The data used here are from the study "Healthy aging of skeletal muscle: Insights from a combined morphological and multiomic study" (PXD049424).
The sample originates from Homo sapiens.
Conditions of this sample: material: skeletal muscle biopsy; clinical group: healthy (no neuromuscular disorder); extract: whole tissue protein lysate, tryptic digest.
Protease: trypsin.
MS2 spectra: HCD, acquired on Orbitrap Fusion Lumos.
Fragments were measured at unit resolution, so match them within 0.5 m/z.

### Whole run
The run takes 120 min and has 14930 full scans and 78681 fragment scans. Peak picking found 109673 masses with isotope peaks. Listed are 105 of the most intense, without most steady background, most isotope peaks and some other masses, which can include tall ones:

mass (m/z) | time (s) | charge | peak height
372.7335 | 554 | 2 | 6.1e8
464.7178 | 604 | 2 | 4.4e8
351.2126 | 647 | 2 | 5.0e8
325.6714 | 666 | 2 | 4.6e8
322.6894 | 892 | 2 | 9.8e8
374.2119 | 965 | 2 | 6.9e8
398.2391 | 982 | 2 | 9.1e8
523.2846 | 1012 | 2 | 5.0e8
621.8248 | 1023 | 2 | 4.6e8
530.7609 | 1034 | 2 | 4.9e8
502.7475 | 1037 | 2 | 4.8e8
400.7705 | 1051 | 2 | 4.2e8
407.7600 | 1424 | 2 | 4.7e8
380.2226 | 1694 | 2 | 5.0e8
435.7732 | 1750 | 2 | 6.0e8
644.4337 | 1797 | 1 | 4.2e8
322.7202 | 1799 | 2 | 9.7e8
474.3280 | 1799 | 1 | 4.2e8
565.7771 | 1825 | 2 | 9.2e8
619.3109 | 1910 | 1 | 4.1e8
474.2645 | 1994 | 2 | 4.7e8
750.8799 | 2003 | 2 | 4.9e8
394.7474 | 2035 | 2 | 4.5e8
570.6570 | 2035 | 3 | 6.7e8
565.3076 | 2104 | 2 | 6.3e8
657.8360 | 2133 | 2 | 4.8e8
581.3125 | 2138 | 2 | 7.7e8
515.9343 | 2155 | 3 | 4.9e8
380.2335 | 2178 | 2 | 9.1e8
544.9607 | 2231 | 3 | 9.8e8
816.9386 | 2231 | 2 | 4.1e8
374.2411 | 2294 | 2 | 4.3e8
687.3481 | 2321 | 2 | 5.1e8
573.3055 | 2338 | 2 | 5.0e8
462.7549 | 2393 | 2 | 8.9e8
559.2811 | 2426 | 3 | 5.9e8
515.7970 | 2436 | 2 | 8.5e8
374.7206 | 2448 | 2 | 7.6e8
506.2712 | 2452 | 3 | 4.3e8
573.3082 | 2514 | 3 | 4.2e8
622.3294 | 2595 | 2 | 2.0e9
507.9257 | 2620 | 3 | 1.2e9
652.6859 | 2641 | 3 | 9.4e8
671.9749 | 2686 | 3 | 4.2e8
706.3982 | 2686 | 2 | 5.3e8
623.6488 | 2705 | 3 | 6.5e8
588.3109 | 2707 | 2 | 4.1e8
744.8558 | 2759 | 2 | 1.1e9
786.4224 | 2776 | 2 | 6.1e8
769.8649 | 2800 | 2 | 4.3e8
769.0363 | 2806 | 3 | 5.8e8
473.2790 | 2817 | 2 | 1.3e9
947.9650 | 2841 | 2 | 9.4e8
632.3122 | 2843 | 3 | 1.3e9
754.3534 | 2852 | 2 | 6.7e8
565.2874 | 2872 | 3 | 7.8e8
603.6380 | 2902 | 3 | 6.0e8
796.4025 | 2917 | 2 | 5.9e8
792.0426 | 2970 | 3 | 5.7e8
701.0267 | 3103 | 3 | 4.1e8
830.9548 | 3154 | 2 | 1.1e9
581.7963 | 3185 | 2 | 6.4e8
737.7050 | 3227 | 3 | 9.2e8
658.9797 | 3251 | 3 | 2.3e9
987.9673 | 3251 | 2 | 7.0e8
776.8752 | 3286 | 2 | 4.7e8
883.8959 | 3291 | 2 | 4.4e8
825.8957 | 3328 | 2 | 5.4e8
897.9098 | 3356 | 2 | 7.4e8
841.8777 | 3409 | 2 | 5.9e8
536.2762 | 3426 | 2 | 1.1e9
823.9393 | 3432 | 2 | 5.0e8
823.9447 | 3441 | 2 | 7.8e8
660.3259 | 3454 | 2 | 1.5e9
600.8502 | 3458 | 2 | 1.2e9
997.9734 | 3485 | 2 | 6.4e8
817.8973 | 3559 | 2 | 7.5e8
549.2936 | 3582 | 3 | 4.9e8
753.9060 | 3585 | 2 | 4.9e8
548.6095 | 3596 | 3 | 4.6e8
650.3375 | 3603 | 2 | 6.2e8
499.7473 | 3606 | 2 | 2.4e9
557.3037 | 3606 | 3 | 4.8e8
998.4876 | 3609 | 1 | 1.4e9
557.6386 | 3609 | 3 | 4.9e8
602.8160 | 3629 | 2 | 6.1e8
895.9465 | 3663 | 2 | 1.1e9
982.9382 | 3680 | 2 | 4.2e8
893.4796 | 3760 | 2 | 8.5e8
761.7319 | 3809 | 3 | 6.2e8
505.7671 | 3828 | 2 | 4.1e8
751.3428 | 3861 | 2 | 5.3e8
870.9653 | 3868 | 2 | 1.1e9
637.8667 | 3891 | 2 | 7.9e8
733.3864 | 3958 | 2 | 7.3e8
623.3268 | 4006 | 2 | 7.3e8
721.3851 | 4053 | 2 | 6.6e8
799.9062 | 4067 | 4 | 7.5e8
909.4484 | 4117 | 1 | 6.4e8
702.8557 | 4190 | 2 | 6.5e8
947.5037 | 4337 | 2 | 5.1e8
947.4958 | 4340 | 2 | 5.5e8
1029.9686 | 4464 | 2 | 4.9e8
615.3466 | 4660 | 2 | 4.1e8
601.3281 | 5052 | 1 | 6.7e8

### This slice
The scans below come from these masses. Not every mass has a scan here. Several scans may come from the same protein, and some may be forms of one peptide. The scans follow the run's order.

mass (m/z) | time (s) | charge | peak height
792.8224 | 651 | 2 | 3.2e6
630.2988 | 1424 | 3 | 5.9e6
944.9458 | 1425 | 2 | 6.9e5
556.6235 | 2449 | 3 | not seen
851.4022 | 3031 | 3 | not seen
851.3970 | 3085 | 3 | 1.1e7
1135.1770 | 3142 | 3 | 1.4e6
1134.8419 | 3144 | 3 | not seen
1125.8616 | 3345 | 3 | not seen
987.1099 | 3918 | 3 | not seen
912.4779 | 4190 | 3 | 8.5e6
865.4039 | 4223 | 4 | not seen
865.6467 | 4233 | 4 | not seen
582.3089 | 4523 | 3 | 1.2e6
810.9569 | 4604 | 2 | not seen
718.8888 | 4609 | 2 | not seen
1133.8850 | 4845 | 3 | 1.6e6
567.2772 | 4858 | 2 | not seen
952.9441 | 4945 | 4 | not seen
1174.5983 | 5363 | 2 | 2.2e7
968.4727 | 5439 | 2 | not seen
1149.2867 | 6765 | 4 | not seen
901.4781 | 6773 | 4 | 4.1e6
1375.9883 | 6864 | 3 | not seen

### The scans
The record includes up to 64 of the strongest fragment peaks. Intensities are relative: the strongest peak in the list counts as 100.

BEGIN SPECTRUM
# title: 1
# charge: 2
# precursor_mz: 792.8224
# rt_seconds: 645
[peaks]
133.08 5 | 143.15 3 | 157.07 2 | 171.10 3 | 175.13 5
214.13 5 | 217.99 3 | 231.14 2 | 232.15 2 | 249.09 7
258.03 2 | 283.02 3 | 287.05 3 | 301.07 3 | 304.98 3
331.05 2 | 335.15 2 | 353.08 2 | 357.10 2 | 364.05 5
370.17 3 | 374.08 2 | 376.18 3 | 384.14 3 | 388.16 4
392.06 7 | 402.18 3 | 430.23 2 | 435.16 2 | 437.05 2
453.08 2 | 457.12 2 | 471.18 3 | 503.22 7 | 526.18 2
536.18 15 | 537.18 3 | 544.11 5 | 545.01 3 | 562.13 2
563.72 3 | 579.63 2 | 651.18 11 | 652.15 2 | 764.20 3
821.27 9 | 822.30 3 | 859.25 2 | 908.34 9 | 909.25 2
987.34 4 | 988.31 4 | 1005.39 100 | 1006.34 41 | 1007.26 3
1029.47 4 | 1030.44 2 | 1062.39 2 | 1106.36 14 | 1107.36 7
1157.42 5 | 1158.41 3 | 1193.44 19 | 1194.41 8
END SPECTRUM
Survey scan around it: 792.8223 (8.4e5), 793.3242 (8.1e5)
Candidate peptides:
* SSGC[Carbamidomethyl]STPSGIDC[Carbamidomethyl]GSGR: 99%
Peaks accounted for: y_3-H2O = 301.07; a_4 = 364.05; b_4-H2O = 374.08; y_4 = 376.18; b_4 = 392.06; y_10^2+ = 503.22; y_5 = 536.18; y_5 isotope = 537.18; b_6-H2O = 562.13; y_6 = 651.18; y_6 isotope = 652.15; y_8 or b_9 = 821.27; y_9 = 908.34; y_9 isotope = 909.25; y_10-H2O = 987.34; y_10-NH3 = 988.31; y_10 = 1005.39; y_10 isotope = 1006.34; y_11 = 1106.36; y_11 isotope = 1107.36; y_12 = 1193.44; y_12 isotope = 1194.41

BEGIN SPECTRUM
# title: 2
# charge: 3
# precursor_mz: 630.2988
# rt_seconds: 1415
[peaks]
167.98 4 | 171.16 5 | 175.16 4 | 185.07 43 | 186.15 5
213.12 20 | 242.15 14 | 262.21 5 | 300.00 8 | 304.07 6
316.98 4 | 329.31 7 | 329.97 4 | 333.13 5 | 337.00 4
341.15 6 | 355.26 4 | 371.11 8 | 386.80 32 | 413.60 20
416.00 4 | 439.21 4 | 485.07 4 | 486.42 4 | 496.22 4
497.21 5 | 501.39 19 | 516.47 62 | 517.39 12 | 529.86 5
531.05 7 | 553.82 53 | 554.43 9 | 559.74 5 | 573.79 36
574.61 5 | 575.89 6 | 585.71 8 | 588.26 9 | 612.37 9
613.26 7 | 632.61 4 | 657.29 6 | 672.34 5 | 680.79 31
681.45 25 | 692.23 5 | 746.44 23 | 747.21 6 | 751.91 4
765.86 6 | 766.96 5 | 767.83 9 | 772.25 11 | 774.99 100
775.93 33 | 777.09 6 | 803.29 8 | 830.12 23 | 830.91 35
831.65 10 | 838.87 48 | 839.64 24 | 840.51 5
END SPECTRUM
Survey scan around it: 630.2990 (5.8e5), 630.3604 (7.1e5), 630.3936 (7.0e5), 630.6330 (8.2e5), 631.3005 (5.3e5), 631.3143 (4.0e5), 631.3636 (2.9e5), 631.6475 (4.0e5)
Candidate peptides:
* VLQGMVDDGSDDRPAGTR: 99%
Peaks accounted for: y_1 = 175.16; a_2 = 185.07; b_2 = 213.12; y_3 = 333.13; b_3 = 341.15; y_7^2+ = 386.80; y_5 = 501.39; y_10^2+ = 516.47; y_11^2+ = 573.79; y_6 = 657.29; y_13^2+ = 680.79; y_14^2+ = 746.44; y_7 = 772.25; y_15^2+ = 774.99; y_16^2+ = 838.87

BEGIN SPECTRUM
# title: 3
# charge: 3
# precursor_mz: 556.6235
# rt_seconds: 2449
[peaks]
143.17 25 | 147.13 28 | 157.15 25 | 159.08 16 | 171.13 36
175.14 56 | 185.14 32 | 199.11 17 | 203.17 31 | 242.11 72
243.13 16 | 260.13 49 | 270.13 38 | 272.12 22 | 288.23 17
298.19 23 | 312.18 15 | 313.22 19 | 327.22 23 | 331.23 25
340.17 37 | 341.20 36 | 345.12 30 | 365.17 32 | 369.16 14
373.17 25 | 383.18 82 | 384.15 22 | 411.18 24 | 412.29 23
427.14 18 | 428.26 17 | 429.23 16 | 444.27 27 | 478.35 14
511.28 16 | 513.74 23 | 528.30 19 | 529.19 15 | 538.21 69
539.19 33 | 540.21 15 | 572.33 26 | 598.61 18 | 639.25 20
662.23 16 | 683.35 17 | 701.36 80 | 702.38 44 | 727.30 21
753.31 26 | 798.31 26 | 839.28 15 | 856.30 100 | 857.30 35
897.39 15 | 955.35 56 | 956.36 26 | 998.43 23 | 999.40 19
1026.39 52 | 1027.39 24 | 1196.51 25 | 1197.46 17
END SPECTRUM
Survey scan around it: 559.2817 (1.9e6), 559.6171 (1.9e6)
Candidate peptides:
* TTGLVGLAVCNTPHER: 99%
Peaks accounted for: y_1-H2O = 157.15; y_1 = 175.14; b_2 = 203.17; b_3-H2O = 242.11; b_3 = 260.13; a_4 = 345.12; b_4 = 373.17; a_5 = 444.27; y_8^2+ = 478.35; b_6-H2O = 511.28; y_9^2+ = 513.74; y_4 = 538.21; y_4 isotope = 539.19; y_11^2+ = 598.61; y_5 = 639.25; b_14^2+ = 683.35; y_6 = 753.31; y_7-NH3 = 839.28; y_7 = 856.30; y_7 isotope = 857.30; y_8 = 955.35; y_8 isotope = 956.36; y_9 = 1026.39; y_9 isotope = 1027.39; y_11 = 1196.51; y_11 isotope = 1197.46

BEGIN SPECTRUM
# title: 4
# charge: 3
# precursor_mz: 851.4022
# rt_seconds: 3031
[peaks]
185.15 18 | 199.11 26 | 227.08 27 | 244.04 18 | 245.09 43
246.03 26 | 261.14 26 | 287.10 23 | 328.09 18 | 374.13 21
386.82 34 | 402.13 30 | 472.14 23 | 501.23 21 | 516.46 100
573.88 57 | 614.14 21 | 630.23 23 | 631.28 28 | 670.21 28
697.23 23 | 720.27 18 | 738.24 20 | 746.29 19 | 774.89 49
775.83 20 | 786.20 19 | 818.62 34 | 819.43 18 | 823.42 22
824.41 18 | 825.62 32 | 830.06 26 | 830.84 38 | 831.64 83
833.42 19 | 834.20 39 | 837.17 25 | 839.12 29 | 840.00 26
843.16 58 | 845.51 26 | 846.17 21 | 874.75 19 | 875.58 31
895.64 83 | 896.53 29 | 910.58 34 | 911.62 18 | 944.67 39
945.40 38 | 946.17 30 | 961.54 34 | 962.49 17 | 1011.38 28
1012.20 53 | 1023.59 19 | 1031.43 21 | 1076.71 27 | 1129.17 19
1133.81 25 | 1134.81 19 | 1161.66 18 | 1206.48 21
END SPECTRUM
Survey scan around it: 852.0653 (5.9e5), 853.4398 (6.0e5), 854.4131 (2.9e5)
Candidate peptides:
* QSGSFRVLQGMVDDGSDDRPAGTR selected as M+1: 45%
* QSGSFR[Deamidated]VLQGMVDDGSDDRPAGTR: 30%
* QSGSFRVLQ[Deamidated]GMVDDGSDDRPAGTR: 10%
* another sequence or form: 15%
Fragments explained for the first candidate: b_2-NH3 = 199.11; a_3 = 245.09; y_7^2+ = 386.82; y_5 = 501.23; y_10^2+ = 516.46; y_11^2+ = 573.88; y_12^2+ = 631.28; y_14^2+ = 746.29; y_15^2+ = 774.89; y_16-H2O^2+ = 830.06; y_16^2+ = 839.12; b_8 = 875.58; y_17^2+ = 895.64; y_18^2+ = 944.67; y_10 = 1031.43

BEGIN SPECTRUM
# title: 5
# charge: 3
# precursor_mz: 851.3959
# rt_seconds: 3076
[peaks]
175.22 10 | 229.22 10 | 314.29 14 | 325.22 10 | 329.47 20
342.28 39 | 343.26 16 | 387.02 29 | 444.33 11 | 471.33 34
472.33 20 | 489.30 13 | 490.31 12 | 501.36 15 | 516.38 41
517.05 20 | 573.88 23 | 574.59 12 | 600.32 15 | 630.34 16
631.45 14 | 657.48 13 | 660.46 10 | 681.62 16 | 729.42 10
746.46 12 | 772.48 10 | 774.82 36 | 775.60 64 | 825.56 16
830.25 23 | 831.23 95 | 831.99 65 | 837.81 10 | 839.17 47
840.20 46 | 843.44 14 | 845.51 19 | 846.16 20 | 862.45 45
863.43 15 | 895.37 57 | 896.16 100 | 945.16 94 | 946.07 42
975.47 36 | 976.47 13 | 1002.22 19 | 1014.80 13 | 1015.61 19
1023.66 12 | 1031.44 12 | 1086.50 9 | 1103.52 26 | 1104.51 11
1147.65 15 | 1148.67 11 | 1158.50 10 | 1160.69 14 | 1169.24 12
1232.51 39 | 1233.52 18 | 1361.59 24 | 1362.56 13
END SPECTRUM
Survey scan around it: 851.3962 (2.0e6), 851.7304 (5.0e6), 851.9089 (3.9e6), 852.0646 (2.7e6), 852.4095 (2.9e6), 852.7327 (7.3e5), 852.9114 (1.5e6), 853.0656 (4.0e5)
Against scan 2, this peptide measures about 663.29 Da heavier. The peaks in common include scan 2's y_5, y_6, y_7, y_10^2+, y_11^2+, y_14^2+, y_15^2+ and y_16^2+.
Candidate peptides:
* QSGSFR[Deamidated]VLQGMVDDGSDDRPAGTR: 90%
Peaks accounted for: y_1 = 175.22; y_6^2+ = 329.47; y_8^2+ = 444.33; b_5-H2O = 489.30; y_5 = 501.36; y_10^2+ = 516.38; y_15^3+ = 517.05; y_11^2+ = 573.88; y_6 = 657.48; y_14^2+ = 746.46; y_7 = 772.48; y_15^2+ = 774.82; y_16^2+ = 839.17; parent-H2O^3+ = 845.51; y_17^2+ = 895.37; y_18^2+ = 945.16; y_19^2+ = 1023.66; y_10 = 1031.44; y_22^2+ = 1169.24

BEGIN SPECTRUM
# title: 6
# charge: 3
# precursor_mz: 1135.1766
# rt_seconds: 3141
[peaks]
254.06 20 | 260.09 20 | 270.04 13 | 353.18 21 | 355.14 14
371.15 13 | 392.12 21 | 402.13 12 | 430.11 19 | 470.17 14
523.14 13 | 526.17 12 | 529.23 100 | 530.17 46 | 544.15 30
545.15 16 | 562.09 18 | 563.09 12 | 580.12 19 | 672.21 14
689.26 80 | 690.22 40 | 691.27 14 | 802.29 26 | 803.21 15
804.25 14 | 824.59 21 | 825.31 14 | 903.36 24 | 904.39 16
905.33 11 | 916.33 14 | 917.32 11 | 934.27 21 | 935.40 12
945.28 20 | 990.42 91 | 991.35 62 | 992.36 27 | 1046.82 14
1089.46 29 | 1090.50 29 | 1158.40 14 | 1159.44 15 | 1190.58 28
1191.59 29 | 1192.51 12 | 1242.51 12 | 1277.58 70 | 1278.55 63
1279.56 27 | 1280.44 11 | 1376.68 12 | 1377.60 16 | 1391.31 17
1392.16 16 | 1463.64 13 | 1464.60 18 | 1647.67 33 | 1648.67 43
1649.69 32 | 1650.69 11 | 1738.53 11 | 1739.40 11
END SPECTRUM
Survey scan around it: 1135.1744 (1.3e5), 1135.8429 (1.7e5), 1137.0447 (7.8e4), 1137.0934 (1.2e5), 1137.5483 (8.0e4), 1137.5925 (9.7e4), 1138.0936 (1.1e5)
Candidate peptides:
* SSGC[Carbamidomethyl]STPSGIDC[Carbamidomethyl]GSGRSTPSSVSTVSTIC[Carbamidomethyl]PGDLK selected as M+2: 90%
Peaks accounted for: y_2 = 260.09; b_4 = 392.12; y_5 = 529.23; y_5 isotope = 530.17; b_6-H2O = 562.09; b_6 = 580.12; y_6-NH3 = 672.21; y_6 = 689.26; y_6 isotope = 690.22; y_7 = 802.29; y_16^2+ = 824.59; y_8 = 903.36; y_8 isotope = 904.39; b_10-H2O = 916.33; b_10 = 934.27; b_10 isotope = 935.40; y_9 = 990.42; y_9 isotope = 991.35; y_10 = 1089.46; y_11 = 1190.58; y_12 = 1277.58; y_12 isotope = 1278.55; y_13 = 1376.68; y_14 = 1463.64; y_16 = 1647.67; y_33-H2O^2+ = 1648.67

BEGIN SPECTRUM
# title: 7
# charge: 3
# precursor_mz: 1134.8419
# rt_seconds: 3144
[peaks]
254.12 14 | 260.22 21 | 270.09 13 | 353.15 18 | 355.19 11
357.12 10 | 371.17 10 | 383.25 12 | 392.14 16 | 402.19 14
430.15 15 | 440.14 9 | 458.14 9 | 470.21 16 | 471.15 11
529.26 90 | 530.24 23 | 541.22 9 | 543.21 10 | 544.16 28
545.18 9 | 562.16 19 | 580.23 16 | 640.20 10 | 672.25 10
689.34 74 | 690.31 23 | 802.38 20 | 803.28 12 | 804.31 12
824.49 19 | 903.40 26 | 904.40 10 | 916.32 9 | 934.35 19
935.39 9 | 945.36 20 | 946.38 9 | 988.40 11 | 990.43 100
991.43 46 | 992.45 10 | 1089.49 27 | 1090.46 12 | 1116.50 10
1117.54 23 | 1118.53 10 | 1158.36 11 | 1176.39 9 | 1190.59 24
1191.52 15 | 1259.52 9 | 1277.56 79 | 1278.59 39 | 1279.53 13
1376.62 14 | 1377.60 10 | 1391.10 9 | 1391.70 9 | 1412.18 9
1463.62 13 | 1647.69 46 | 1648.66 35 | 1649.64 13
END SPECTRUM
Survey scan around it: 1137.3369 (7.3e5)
Candidate peptides:
* SSGC[Carbamidomethyl]STPSGIDC[Carbamidomethyl]GSGRSTPSSVSTVSTIC[Carbamidomethyl]PGDLK selected as M+1: 90%
Peaks accounted for: y_2 = 260.22; b_4 = 392.14; y_5 = 529.26; y_5 isotope = 530.24; b_6-H2O = 562.16; b_6 = 580.23; y_6-NH3 = 672.25; y_6 = 689.34; y_6 isotope = 690.31; y_7 = 802.38; y_16^2+ = 824.49; y_8 = 903.40; y_8 isotope = 904.40; b_10-H2O = 916.32; b_10 = 934.35; b_10 isotope = 935.39; y_9 = 990.43; y_9 isotope = 991.43; y_10 = 1089.49; y_10 isotope = 1090.46; y_11 = 1190.59; y_11 isotope = 1191.52; y_12 = 1277.56; y_12 isotope = 1278.59; y_13 = 1376.62; y_13 isotope = 1377.60; y_14 = 1463.62; y_16 = 1647.69; y_16 isotope = 1648.66

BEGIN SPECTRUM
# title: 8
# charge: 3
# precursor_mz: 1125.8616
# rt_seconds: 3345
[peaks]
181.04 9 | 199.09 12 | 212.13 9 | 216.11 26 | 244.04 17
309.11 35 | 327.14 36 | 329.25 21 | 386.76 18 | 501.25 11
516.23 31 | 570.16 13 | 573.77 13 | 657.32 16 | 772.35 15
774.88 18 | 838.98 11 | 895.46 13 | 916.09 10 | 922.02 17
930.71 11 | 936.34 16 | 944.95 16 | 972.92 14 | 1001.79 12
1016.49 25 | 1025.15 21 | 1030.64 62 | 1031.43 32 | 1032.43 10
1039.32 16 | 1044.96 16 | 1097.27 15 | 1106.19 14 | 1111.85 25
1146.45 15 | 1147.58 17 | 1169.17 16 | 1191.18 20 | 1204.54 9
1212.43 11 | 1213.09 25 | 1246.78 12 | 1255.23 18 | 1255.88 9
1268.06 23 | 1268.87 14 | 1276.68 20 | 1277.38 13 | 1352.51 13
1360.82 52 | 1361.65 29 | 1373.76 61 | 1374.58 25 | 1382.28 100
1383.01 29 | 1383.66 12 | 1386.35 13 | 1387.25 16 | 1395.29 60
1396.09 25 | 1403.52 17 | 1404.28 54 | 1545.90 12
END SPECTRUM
Candidate peptides:
* NEPTQPRQ[Deamidated]SGSFRVLQGMVDDGSDDRPAGTR selected as M+1: 60%
* NEPTQPRQSGSFRVLQ[Deamidated]GMVDDGSDDRPAGTR selected as M+1: 15%
* NEPTQPRQSGSFRVLQGMVDDGSDDRPAGTR selected as M+2: 5%
* another sequence or form: 20%
Fragments explained for the first candidate: a_2 = 216.11; b_2 = 244.04; y_6^2+ = 329.25; y_7^2+ = 386.76; y_5 = 501.25; y_10^2+ = 516.23; b_5 = 570.16; y_11^2+ = 573.77; y_6 = 657.32; y_7 = 772.35; y_15^2+ = 774.88; y_16^2+ = 838.98; y_17^2+ = 895.46; y_18^2+ = 944.95; b_9 = 1039.32; b_20-H2O^2+ = 1106.19; y_11 = 1146.45; y_23^2+ = 1212.43; y_24^2+ = 1276.68; y_13 = 1360.82; y_13 isotope = 1361.65; y_26^2+ = 1403.52

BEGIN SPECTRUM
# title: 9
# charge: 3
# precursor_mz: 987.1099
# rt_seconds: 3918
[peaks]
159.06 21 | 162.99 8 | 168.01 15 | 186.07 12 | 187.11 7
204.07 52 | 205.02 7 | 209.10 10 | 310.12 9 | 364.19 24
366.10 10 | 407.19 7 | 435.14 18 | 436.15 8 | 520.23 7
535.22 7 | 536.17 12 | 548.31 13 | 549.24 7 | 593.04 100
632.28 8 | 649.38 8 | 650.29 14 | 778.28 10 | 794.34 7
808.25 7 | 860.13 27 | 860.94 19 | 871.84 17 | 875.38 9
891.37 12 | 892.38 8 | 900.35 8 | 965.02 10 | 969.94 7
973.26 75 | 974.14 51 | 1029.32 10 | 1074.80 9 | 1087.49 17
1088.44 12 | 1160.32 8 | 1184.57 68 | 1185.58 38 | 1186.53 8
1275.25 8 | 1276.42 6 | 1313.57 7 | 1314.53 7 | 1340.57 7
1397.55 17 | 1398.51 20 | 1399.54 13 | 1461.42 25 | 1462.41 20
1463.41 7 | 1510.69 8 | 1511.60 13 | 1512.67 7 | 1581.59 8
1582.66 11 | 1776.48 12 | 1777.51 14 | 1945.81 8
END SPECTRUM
Candidate peptides: none found

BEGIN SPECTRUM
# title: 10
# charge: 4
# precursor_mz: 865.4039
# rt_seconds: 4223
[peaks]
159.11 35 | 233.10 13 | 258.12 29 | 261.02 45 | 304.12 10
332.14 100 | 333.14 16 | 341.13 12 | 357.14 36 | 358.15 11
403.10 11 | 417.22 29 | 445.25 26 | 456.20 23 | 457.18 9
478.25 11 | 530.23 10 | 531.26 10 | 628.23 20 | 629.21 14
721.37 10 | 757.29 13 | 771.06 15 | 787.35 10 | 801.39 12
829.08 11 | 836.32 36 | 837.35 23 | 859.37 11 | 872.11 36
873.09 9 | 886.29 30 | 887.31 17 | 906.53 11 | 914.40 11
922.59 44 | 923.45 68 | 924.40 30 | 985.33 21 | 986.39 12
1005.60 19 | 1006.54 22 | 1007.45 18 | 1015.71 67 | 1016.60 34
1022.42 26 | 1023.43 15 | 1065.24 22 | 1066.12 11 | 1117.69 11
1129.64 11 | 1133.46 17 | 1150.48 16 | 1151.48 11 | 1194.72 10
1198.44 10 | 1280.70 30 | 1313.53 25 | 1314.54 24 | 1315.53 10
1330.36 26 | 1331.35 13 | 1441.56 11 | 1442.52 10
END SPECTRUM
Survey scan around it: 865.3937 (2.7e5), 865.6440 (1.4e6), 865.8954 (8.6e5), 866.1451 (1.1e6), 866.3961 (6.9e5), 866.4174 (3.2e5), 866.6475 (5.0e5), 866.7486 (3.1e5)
Candidate peptides:
* MEAIPC[Carbamidomethyl]VVGDEEVWTSDVQYQVSPFNHGHK: 99%
Peaks accounted for: immonium W = 159.11; a_2 = 233.10; b_2 = 261.02; a_3 = 304.12; b_3 = 332.14; y_3 = 341.13; b_4 = 445.25; y_4 = 478.25; y_6-H2O or y_12^2+ = 721.37; y_13^2+ = 771.06; b_7 = 801.39; y_7 = 836.32; y_7 isotope = 837.35; y_15^2+ = 872.11; y_16^2+ = 922.59; y_8 = 923.45; y_8 isotope = 924.40; y_26^3+ or y_9-NH3 = 1005.60; y_17-H2O^2+ = 1006.54; y_17^2+ = 1015.71; y_9 = 1022.42; y_9 isotope = 1023.43; y_18^2+ = 1065.24; y_19^2+ = 1129.64; y_10-NH3 = 1133.46; y_10 = 1150.48; y_10 isotope = 1151.48; y_11 = 1313.53; y_11 isotope = 1314.54; b_12 = 1330.36; b_12 isotope = 1331.35; y_12 = 1441.56; y_12 isotope = 1442.52

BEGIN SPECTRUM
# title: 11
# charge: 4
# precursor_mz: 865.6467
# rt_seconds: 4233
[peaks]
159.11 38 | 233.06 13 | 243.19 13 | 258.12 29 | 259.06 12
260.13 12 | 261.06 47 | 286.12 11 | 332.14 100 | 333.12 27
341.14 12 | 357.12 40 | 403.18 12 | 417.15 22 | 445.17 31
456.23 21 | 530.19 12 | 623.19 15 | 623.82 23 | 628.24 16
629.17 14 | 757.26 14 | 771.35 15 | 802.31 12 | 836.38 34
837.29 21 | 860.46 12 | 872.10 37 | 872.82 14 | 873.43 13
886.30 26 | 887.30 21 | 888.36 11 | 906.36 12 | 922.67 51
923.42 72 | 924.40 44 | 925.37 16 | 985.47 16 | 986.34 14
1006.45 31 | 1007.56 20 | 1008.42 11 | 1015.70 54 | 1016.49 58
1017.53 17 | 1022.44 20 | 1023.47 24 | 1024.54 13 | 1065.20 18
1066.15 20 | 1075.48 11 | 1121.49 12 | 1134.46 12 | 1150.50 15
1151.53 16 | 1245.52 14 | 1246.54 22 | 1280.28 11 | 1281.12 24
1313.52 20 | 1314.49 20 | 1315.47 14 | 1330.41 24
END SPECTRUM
Candidate peptides:
* MEAIPC[Carbamidomethyl]VVGDEEVWTSDVQYQVSPFN[Deamidated]HGHK: 45%
* MEAIPC[Carbamidomethyl]VVGDEEVWTSDVQYQ[Deamidated]VSPFNHGHK: 15%
* MEAIPC[Carbamidomethyl]VVGDEEVWTSDVQYQVSPFNHGHK selected as M+1: 10%
* MEAIPC[Carbamidomethyl]VVGDEEVWTSDVQ[Deamidated]YQVSPFNHGHK: 10%
Fragments explained for the first candidate: immonium W = 159.11; a_2 = 233.06; b_2 = 261.06; b_3 = 332.14; y_3 = 341.14; a_4 = 417.15; b_4 = 445.17; y_13^2+ = 771.35; y_15^2+ = 872.10; y_8-H2O = 906.36; y_16^2+ = 923.42; y_8 = 924.40; y_8 isotope = 925.37; y_17^2+ = 1015.70; y_9 = 1023.47; y_9 isotope = 1024.54; y_10-NH3 = 1134.46; y_10 = 1151.53; y_11 = 1314.49; y_11 isotope = 1315.47; y_23^2+ or b_12 = 1330.41

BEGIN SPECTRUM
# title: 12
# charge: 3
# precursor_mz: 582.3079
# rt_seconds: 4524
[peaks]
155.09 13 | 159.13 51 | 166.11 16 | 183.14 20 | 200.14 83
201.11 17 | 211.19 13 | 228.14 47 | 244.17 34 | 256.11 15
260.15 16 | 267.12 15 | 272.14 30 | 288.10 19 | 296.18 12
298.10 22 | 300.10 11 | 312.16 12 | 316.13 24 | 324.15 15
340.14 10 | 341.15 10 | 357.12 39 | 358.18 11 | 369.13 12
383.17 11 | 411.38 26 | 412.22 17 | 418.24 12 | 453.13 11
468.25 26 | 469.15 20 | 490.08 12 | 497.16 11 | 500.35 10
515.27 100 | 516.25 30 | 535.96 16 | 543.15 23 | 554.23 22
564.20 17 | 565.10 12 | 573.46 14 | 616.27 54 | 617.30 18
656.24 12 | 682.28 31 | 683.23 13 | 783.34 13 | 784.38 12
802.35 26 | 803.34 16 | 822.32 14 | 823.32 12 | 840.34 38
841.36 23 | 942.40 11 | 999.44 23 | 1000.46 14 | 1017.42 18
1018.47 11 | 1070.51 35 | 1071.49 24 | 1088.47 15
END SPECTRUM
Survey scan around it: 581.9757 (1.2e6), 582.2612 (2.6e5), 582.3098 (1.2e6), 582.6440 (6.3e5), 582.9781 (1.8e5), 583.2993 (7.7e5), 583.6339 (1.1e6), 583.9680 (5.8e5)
Candidate peptides: not identified

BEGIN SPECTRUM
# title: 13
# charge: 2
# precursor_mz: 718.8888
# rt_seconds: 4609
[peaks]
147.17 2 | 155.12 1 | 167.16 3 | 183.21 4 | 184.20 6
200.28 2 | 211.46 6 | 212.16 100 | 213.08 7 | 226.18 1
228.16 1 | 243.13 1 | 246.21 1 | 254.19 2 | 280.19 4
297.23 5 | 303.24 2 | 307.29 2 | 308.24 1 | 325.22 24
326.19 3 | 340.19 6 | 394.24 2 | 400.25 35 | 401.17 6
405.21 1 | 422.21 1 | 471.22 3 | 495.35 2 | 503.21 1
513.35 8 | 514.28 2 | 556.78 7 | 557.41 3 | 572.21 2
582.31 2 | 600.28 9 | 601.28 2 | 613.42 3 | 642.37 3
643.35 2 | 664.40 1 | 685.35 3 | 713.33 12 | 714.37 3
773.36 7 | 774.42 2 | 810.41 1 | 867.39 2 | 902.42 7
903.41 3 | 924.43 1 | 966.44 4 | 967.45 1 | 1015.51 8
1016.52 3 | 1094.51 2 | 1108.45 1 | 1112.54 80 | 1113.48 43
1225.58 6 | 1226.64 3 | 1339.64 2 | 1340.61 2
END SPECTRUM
Candidate peptides:
* PNIPLEMELPGVK: 90%
Peaks accounted for: a_2 = 184.20; b_2 = 212.16; a_3 = 297.23; b_3 = 325.22; y_4 = 400.25; y_4 isotope = 401.17; b_4-NH3 = 405.21; y_5-H2O = 495.35; y_5 = 513.35; y_5 isotope = 514.28; y_10^2+ = 556.78; y_11^2+ = 613.42; y_6 = 642.37; y_6 isotope = 643.35; y_7 = 773.36; y_7 isotope = 774.42; y_8 = 902.42; y_8 isotope = 903.41; b_8 = 924.43; y_9 = 1015.51; y_9 isotope = 1016.52; y_10 = 1112.54; y_10 isotope = 1113.48; y_11 = 1225.58; y_11 isotope = 1226.64; y_12 = 1339.64; y_12 isotope = 1340.61

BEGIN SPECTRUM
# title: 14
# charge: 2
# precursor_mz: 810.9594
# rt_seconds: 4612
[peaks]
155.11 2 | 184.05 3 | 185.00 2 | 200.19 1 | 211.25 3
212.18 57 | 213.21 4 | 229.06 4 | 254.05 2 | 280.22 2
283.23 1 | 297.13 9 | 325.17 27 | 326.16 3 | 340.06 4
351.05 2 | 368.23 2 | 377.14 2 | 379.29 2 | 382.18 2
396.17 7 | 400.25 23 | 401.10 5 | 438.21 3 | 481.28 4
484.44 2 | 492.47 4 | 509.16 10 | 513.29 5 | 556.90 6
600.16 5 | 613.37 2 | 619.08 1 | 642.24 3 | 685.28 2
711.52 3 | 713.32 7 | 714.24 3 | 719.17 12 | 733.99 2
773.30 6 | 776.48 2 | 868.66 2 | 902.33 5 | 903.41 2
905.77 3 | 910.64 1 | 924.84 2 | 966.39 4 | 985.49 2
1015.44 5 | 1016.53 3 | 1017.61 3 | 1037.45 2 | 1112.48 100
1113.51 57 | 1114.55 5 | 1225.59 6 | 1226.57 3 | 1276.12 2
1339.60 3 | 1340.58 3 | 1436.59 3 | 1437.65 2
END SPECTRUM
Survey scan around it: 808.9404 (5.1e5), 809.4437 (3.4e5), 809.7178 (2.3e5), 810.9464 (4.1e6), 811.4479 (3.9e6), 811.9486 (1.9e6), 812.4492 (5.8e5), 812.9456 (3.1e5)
Against scan 13, this peptide measures about 184.14 Da heavier. Recurring here: scan 13's y_7, y_8, y_9, y_10, y_10^2+, y_11, y_11^2+ and y_12. Moved by the same mass: scan 13's b_2 to 396.17 (b_4 here), b_3 to 509.16 (b_5 here).
Candidate peptides:
* LAPNIPLEMELPGVK: 99%
Peaks accounted for: y_2-NH3 = 229.06; a_3 = 254.05; a_4 = 368.23; y_4-H2O = 382.18; b_4 = 396.17; y_4 = 400.25; y_4 isotope = 401.10; a_5 = 481.28; b_5 = 509.16; y_5 = 513.29; y_10^2+ = 556.90; y_11^2+ = 613.37; y_6 = 642.24; y_13^2+ or b_7 = 719.17; y_7 = 773.30; y_8 = 902.33; y_8 isotope = 903.41; y_9 = 1015.44; y_9 isotope = 1016.53; y_10 = 1112.48; y_10 isotope = 1113.51; y_11 = 1225.59; y_11 isotope = 1226.57; y_12 = 1339.60; y_12 isotope = 1340.58; y_13 = 1436.59; y_13 isotope = 1437.65

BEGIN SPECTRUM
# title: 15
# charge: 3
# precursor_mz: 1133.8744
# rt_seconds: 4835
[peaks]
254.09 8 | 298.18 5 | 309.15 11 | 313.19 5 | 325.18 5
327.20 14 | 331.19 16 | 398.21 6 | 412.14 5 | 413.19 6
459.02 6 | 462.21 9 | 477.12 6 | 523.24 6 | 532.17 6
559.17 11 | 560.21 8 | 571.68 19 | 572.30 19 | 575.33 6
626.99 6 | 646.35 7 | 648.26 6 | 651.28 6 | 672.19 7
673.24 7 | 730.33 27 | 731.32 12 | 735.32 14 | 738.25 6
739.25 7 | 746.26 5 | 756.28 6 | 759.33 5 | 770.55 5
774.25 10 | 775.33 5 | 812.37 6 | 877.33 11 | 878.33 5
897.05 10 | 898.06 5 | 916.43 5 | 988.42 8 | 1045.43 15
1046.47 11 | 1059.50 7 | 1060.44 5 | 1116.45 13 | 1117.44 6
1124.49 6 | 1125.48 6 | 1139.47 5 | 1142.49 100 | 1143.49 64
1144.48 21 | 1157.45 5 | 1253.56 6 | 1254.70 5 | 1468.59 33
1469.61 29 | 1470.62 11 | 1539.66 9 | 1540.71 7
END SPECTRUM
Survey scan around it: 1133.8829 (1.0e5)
Candidate peptides:
* AAPSPSGGGGSGGGSGSGTPGPVGSPAPGHPAVSSMQGKR: 60%
* another sequence or form: 40%
Peaks accounted for: b_4-H2O = 309.15; b_4 = 327.20; y_21^3+ = 672.19; b_10 = 739.25

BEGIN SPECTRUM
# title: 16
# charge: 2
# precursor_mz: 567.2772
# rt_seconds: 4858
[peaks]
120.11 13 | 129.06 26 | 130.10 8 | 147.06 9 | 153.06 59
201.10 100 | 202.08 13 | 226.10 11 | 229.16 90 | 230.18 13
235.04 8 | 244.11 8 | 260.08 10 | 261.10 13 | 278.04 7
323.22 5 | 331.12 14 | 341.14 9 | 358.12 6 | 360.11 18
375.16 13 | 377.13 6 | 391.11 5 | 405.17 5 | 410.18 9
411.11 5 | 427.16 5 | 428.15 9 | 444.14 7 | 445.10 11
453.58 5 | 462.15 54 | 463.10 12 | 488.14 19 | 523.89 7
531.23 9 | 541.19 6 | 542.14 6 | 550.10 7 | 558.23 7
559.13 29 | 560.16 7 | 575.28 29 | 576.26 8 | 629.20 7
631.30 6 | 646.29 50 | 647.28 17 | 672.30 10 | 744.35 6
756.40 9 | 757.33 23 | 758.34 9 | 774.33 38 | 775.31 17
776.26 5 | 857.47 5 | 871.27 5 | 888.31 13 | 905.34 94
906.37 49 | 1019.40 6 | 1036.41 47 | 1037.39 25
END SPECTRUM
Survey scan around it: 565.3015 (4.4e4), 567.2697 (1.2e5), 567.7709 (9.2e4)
Candidate peptides:
* KTQSNNAENK: 90%
Peaks accounted for: y_1-H2O = 129.06; y_1 = 147.06; y_2-NH3 = 244.11; y_2 = 261.10; b_3-NH3 = 341.14; b_3 = 358.12; b_4-H2O = 427.16; b_4-NH3 = 428.15; b_4 = 445.10; a_5 = 531.23; b_5-H2O = 541.19; b_5-NH3 = 542.14; b_5 = 559.13; b_5 isotope = 560.16; y_5 = 575.28; y_5 isotope = 576.26; y_6-NH3 = 672.30; b_7 = 744.35

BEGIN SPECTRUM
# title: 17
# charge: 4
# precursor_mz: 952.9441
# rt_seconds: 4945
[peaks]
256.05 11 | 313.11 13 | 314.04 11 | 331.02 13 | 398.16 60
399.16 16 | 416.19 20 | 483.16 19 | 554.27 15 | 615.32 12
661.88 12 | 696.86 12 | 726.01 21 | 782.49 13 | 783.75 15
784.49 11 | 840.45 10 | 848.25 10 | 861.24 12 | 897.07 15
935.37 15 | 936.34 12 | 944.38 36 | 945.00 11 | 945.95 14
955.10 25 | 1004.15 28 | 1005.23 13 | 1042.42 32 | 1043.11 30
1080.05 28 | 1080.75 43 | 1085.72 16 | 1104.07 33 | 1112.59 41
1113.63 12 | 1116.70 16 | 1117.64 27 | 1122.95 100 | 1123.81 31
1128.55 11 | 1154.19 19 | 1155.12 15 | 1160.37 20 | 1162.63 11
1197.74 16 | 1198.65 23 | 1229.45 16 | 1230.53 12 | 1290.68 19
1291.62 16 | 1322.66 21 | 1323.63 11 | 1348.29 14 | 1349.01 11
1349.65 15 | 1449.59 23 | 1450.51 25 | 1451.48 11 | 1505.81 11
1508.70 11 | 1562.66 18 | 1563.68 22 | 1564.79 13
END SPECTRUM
Candidate peptides:
* EGSGIGAIDSNLDWSHNFTNMLGYTD[Dehydrated]HQFTELTR: 15%
* EGSGIGAIDSNLDWSHNFTNMLGYTDHQFT[Dehydrated]ELTR: 10%
* EGSGIGAIDSNLDWSHNFTNMLGYTDHQFTELT[Dehydrated]R: 10%
* EGSGIGAIDSNLDWSHNFTNMLGYTDHQFTE[Dehydrated]LTR: 5%
* another sequence or form: 60%
Fragments explained for the first candidate: b_3-H2O = 256.05; b_4-H2O = 313.11; b_4 = 331.02; a_5 = 416.19; b_6-H2O = 483.16; b_7-H2O = 554.27; y_10^2+ or b_13^2+ = 615.32; y_11^2+ = 696.86; y_16^2+ = 955.10; y_25^3+ = 1004.15; y_26^3+ = 1042.42; y_27^3+ = 1080.05; y_18^2+ = 1085.72; y_29^3+ = 1122.95; y_9 = 1128.55; y_19^2+ = 1154.19; y_30^3+ = 1160.37; y_20^2+ = 1197.74; y_10 or b_13 = 1229.45; y_21^2+ or b_24^2+ = 1290.68; y_22^2+ = 1348.29; y_12 = 1449.59; y_12 isotope = 1450.51; y_13 or y_26^2+ = 1562.66

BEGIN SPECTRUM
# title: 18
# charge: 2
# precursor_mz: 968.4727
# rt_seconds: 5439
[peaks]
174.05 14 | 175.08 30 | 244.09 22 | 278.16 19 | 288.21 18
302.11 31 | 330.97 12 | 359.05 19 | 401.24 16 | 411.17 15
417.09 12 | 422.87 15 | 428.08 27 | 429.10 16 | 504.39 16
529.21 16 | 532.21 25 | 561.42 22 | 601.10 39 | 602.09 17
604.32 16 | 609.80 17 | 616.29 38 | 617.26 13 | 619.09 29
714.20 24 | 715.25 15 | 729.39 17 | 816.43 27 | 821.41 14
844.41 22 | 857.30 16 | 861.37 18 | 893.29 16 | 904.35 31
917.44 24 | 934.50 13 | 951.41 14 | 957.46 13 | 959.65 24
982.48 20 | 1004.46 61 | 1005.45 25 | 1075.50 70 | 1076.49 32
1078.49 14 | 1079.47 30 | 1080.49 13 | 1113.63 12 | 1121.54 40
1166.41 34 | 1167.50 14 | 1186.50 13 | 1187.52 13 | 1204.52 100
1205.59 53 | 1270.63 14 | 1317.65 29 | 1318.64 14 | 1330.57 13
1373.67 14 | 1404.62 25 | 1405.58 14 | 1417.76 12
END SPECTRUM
Candidate peptides:
* [Acetyl]-MQDDSIEASTSISQLLR: 99%
Peaks accounted for: b_1 = 174.05; y_1 = 175.08; y_2 = 288.21; b_2 = 302.11; y_3 = 401.24; b_3 = 417.09; y_4 = 529.21; b_4 = 532.21; b_5-H2O = 601.10; y_5 = 616.29; y_5 isotope = 617.26; b_5 = 619.09; b_6-H2O = 714.20; y_6 = 729.39; y_7 = 816.43; b_7 = 861.37; y_8 = 917.44; parent-H2O^2+ = 959.65; y_9 = 1004.46; y_9 isotope = 1005.45; y_10 = 1075.50; y_10 isotope = 1076.49; y_11 = 1204.52; y_11 isotope = 1205.59; y_12 = 1317.65; y_12 isotope = 1318.64; y_13 = 1404.62; y_13 isotope = 1405.58

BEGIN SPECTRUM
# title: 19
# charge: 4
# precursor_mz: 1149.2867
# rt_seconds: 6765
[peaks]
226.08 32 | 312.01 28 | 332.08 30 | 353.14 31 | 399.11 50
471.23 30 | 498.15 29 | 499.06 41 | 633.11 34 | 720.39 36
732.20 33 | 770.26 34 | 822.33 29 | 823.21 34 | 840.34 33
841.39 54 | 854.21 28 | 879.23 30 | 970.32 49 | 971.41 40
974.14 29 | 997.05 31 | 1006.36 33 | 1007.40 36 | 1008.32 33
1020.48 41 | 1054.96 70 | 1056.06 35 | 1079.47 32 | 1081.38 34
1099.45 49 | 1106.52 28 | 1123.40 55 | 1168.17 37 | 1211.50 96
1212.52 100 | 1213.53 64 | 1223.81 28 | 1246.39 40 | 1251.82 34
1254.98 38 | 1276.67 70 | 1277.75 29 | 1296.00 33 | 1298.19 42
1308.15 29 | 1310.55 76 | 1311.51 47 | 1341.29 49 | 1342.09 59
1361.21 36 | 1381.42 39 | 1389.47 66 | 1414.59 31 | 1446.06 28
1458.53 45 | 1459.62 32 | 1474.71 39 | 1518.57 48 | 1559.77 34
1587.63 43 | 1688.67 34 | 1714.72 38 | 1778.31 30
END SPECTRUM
Candidate peptides:
* ANQDSGPGLSLEEFIAFEHPEEVDYMTEFVIQ[Deamidated]EALEEHDK: 80%
* another sequence or form: 20%
Peaks accounted for: y_3 = 399.11; b_5-H2O = 498.15; y_6 = 770.26; b_9-H2O = 822.33; b_9 = 840.34; y_7 = 841.39; y_8 = 970.32; y_9 = 1099.45; y_10 = 1212.52; y_10 isotope = 1213.53; y_21^2+ = 1276.67; y_34^3+ = 1341.29; y_36^3+ = 1389.47; y_12 = 1458.53; y_12 isotope = 1459.62; y_25^2+ = 1518.57; y_13 = 1587.63; y_14 = 1688.67

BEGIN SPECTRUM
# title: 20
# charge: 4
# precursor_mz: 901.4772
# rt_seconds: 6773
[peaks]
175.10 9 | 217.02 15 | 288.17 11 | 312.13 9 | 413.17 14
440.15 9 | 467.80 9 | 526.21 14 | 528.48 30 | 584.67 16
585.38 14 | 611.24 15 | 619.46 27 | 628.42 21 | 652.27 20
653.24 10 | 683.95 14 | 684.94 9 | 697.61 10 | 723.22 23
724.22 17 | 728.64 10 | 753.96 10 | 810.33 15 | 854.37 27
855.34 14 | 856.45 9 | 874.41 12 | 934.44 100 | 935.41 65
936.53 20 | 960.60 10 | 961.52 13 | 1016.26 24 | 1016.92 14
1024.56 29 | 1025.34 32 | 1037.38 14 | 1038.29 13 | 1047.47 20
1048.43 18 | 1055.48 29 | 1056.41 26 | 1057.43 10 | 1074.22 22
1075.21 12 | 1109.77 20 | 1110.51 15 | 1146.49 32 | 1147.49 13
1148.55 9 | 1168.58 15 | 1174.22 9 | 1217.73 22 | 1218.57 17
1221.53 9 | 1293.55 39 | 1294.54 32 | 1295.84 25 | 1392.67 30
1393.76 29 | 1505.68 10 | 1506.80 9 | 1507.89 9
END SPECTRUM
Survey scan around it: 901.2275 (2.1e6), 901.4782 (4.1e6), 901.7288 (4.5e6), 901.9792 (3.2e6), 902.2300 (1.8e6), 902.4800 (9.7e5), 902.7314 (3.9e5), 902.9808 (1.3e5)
Candidate peptides:
* LPENVVAMSNLSEAVQDADLLVFVIPHQFIHR selected as M+1: 80%
* another sequence or form: 20%
Peaks accounted for: y_1 = 175.10; y_2 = 312.13; y_7^2+ = 467.80; b_6 = 652.27; b_6 isotope = 653.24; b_7 = 723.22; b_8 = 854.37; b_8 isotope = 855.34; y_7 = 934.44; y_7 isotope = 935.41; y_16^2+ or y_25^3+ = 960.60; y_17^2+ = 1024.56; b_10-H2O = 1037.38; y_8 = 1047.47; b_10 = 1055.48; y_18^2+ = 1074.22; y_19^2+ = 1109.77; y_9 = 1146.49; y_9 isotope = 1147.49; b_11 = 1168.58; y_20^2+ = 1174.22; y_21^2+ = 1217.73; y_10 = 1293.55; y_10 isotope = 1294.54; y_11 = 1392.67; y_11 isotope = 1393.76; y_12 = 1505.68; y_12 isotope = 1506.80

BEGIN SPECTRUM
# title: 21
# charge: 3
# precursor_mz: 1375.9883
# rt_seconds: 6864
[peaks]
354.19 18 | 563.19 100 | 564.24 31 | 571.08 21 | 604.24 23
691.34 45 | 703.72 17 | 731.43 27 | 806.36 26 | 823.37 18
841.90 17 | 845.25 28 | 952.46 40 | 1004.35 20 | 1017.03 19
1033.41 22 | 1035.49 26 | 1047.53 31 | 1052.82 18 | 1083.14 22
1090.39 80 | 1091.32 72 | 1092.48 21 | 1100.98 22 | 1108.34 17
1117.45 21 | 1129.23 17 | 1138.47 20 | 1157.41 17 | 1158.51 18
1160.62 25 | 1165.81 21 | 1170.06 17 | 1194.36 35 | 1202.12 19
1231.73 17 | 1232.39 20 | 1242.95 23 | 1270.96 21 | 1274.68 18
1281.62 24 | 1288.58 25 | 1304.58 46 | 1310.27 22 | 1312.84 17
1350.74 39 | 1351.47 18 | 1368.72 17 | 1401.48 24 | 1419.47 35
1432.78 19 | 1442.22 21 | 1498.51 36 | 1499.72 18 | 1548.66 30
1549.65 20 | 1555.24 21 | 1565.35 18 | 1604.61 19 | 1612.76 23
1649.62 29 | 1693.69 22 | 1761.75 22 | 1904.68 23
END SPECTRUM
Candidate peptides:
* HLPQQPTLSDMTMYEMNFSLLVEDTLGNIDQPQYR selected as M+1: 90%
Peaks accounted for: y_4 = 563.19; y_4 isotope = 564.24; b_5 = 604.24; y_5 = 691.34; y_6 = 806.36; b_16^2+ = 952.46; y_8 = 1033.41; b_18^2+ = 1083.14; y_9 = 1090.39; b_10 = 1117.45; y_11 = 1304.58; y_12 = 1419.47; y_13 = 1548.66; y_13 isotope = 1549.65; y_30^2+ = 1761.75

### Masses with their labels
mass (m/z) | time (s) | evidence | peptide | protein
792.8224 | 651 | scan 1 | SSGC[Carbamidomethyl]STPSGIDC[Carbamidomethyl]GSGR | PDLIM3
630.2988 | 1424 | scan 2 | VLQGMVDDGSDDRPAGTR | PDLIM3
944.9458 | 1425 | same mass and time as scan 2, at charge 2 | VLQGMVDDGSDDRPAGTR | PDLIM3
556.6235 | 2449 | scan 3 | TTGLVGLAVCNTPHER | NDUFA5
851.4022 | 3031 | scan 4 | QSGSFRVLQGMVDDGSDDRPAGTR selected as M+1 (modification uncertain) | PDLIM3
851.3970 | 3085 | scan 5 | QSGSFR[Deamidated]VLQGMVDDGSDDRPAGTR | PDLIM3
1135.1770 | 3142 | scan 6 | SSGC[Carbamidomethyl]STPSGIDC[Carbamidomethyl]GSGRSTPSSVSTVSTIC[Carbamidomethyl]PGDLK selected as M+2 | PDLIM3
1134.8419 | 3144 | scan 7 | SSGC[Carbamidomethyl]STPSGIDC[Carbamidomethyl]GSGRSTPSSVSTVSTIC[Carbamidomethyl]PGDLK selected as M+1 | PDLIM3
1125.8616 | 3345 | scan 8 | NEPTQPRQ[Deamidated]SGSFRVLQGMVDDGSDDRPAGTR selected as M+1 (uncertain) | PDLIM3, if the peptide is right
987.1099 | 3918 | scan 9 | no label | -
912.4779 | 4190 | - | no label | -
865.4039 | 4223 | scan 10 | MEAIPC[Carbamidomethyl]VVGDEEVWTSDVQYQVSPFNHGHK | ALDH4A1
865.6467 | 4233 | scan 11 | MEAIPC[Carbamidomethyl]VVGDEEVWTSDVQYQVSPFN[Deamidated]HGHK (modification uncertain) | ALDH4A1
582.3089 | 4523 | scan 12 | no label | -
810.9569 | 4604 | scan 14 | LAPNIPLEMELPGVK | PDLIM3
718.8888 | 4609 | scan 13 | PNIPLEMELPGVK | PDLIM3
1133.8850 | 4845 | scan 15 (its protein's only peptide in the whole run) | AAPSPSGGGGSGGGSGSGTPGPVGSPAPGHPAVSSMQGKR (uncertain) | MAP2K4, if the peptide is right (rests on one peptide)
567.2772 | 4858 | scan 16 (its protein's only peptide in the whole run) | KTQSNNAENK | MARK2 (rests on one peptide)
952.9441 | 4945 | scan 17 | EGSGIGAIDSNLDWSHNFTNMLGYTD[Dehydrated]HQFTELTR (only a guess) | CS, if the peptide is right
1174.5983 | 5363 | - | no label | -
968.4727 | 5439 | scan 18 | [Acetyl]-MQDDSIEASTSISQLLR | MYPN
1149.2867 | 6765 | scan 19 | ANQDSGPGLSLEEFIAFEHPEEVDYMTEFVIQ[Deamidated]EALEEHDK (uncertain) | RCN2, if the peptide is right
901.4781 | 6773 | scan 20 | LPENVVAMSNLSEAVQDADLLVFVIPHQFIHR selected as M+1 (uncertain) | GPD1L, if the peptide is right
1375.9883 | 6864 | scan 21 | HLPQQPTLSDMTMYEMNFSLLVEDTLGNIDQPQYR selected as M+1 | PHKB

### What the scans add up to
- Scans 1, 2, 4, 5, 6, 7, 13 and 14: 6 peptides of PDZ and LIM domain protein 3 (PDLIM3, Q53GG5). These scans cover residues 132-165, 170-184 and 249-272 of its 364 residues. Scan 8 may belong here too.